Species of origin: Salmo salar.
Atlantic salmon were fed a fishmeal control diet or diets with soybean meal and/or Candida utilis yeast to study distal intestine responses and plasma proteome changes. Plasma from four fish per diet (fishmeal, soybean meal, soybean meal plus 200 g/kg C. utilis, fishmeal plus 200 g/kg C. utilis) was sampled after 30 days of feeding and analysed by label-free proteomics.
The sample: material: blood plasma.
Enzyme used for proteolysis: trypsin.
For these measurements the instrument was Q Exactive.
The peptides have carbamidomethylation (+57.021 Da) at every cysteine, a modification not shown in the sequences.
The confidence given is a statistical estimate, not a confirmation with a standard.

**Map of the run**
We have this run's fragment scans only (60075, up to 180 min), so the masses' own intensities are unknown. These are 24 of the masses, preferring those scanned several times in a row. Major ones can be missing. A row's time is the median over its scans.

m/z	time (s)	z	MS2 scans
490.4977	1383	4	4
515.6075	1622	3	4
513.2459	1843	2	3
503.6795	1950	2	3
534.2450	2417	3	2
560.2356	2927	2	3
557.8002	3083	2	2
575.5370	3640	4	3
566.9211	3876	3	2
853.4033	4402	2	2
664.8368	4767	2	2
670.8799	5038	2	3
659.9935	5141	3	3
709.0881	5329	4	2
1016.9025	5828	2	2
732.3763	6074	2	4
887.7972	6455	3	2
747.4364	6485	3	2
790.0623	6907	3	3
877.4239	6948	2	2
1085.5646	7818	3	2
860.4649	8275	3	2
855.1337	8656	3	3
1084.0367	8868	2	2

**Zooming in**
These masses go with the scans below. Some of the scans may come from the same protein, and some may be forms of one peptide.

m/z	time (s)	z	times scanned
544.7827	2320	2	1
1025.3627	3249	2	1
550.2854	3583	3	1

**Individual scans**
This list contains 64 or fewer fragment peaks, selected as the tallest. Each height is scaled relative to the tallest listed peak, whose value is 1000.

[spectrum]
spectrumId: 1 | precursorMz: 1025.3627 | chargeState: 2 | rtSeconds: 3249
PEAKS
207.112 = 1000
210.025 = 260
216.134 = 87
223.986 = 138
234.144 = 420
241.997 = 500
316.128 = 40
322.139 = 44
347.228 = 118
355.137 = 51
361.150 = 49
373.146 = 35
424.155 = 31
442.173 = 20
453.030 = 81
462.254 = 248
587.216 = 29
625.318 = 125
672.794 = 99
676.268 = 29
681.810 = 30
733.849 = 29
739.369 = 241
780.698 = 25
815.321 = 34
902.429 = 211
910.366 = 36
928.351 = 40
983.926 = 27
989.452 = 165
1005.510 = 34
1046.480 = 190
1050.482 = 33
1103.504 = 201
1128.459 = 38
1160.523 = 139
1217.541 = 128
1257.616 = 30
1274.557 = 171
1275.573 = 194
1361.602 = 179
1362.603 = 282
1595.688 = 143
Annotated peaks: none
Match: not identified

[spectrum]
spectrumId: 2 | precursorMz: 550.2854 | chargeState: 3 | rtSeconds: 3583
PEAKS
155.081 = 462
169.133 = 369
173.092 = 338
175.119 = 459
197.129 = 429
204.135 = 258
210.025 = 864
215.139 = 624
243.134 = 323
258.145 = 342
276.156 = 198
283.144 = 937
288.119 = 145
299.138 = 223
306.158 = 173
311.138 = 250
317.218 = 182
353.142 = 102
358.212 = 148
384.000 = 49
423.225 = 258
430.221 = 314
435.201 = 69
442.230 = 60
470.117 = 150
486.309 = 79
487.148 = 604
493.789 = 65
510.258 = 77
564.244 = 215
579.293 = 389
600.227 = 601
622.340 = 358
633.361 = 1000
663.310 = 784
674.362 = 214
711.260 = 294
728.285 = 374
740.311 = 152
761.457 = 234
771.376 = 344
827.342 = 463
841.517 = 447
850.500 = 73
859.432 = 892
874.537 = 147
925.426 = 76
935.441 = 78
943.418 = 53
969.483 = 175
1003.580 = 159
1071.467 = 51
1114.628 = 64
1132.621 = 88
Annotated peaks:
276.156,y(2)+
423.225,y(3)+
633.361,y(5)+
761.457,y(6)+
874.537,y(7)+
1003.580,y(8)+
1132.621,y(9)+
674.362,y(11)++
258.145,y(2)-H2O+
173.092,a(2)+
358.212,PLF internal
486.309,KPLF internal
Match: EATSQEELKPLFEK - firm, 99%
Source protein: Betaine--homocysteine S-methyltransferase 1 (bhmt, B5DGE7)

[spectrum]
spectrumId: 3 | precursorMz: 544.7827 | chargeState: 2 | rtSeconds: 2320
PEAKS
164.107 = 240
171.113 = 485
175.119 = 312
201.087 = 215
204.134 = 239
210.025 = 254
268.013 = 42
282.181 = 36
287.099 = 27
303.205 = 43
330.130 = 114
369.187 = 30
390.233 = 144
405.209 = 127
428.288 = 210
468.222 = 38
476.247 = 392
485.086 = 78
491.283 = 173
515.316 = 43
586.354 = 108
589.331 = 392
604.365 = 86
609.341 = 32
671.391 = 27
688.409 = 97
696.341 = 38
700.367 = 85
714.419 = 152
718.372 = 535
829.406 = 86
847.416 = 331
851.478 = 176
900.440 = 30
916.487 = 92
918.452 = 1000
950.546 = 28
Annotated peaks:
175.119,y(1)+
405.209,y(3)+
476.247,y(4)+
589.331,y(5)+
718.372,y(6)+
847.416,y(7)+
918.452,y(8)+
171.113,b(2)+
700.367,y(6)-H2O+
829.406,y(7)-H2O+
900.440,y(8)-H2O+
201.087,AE internal
330.130,AEE internal
Match: AVAEELATER - firm, 99%
Source protein: Betaine--homocysteine S-methyltransferase 1 (bhmt, B5DGE7)

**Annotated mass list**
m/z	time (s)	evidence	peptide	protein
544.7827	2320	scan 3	AVAEELATER	bhmt
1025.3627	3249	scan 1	unassigned	-
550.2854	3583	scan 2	EATSQEELKPLFEK	bhmt

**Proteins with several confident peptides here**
- Scans 2 and 3: 2 peptides of Betaine--homocysteine S-methyltransferase 1 (bhmt, B5DGE7). These scans cover residues 304-313 and 382-395 of its 400 residues.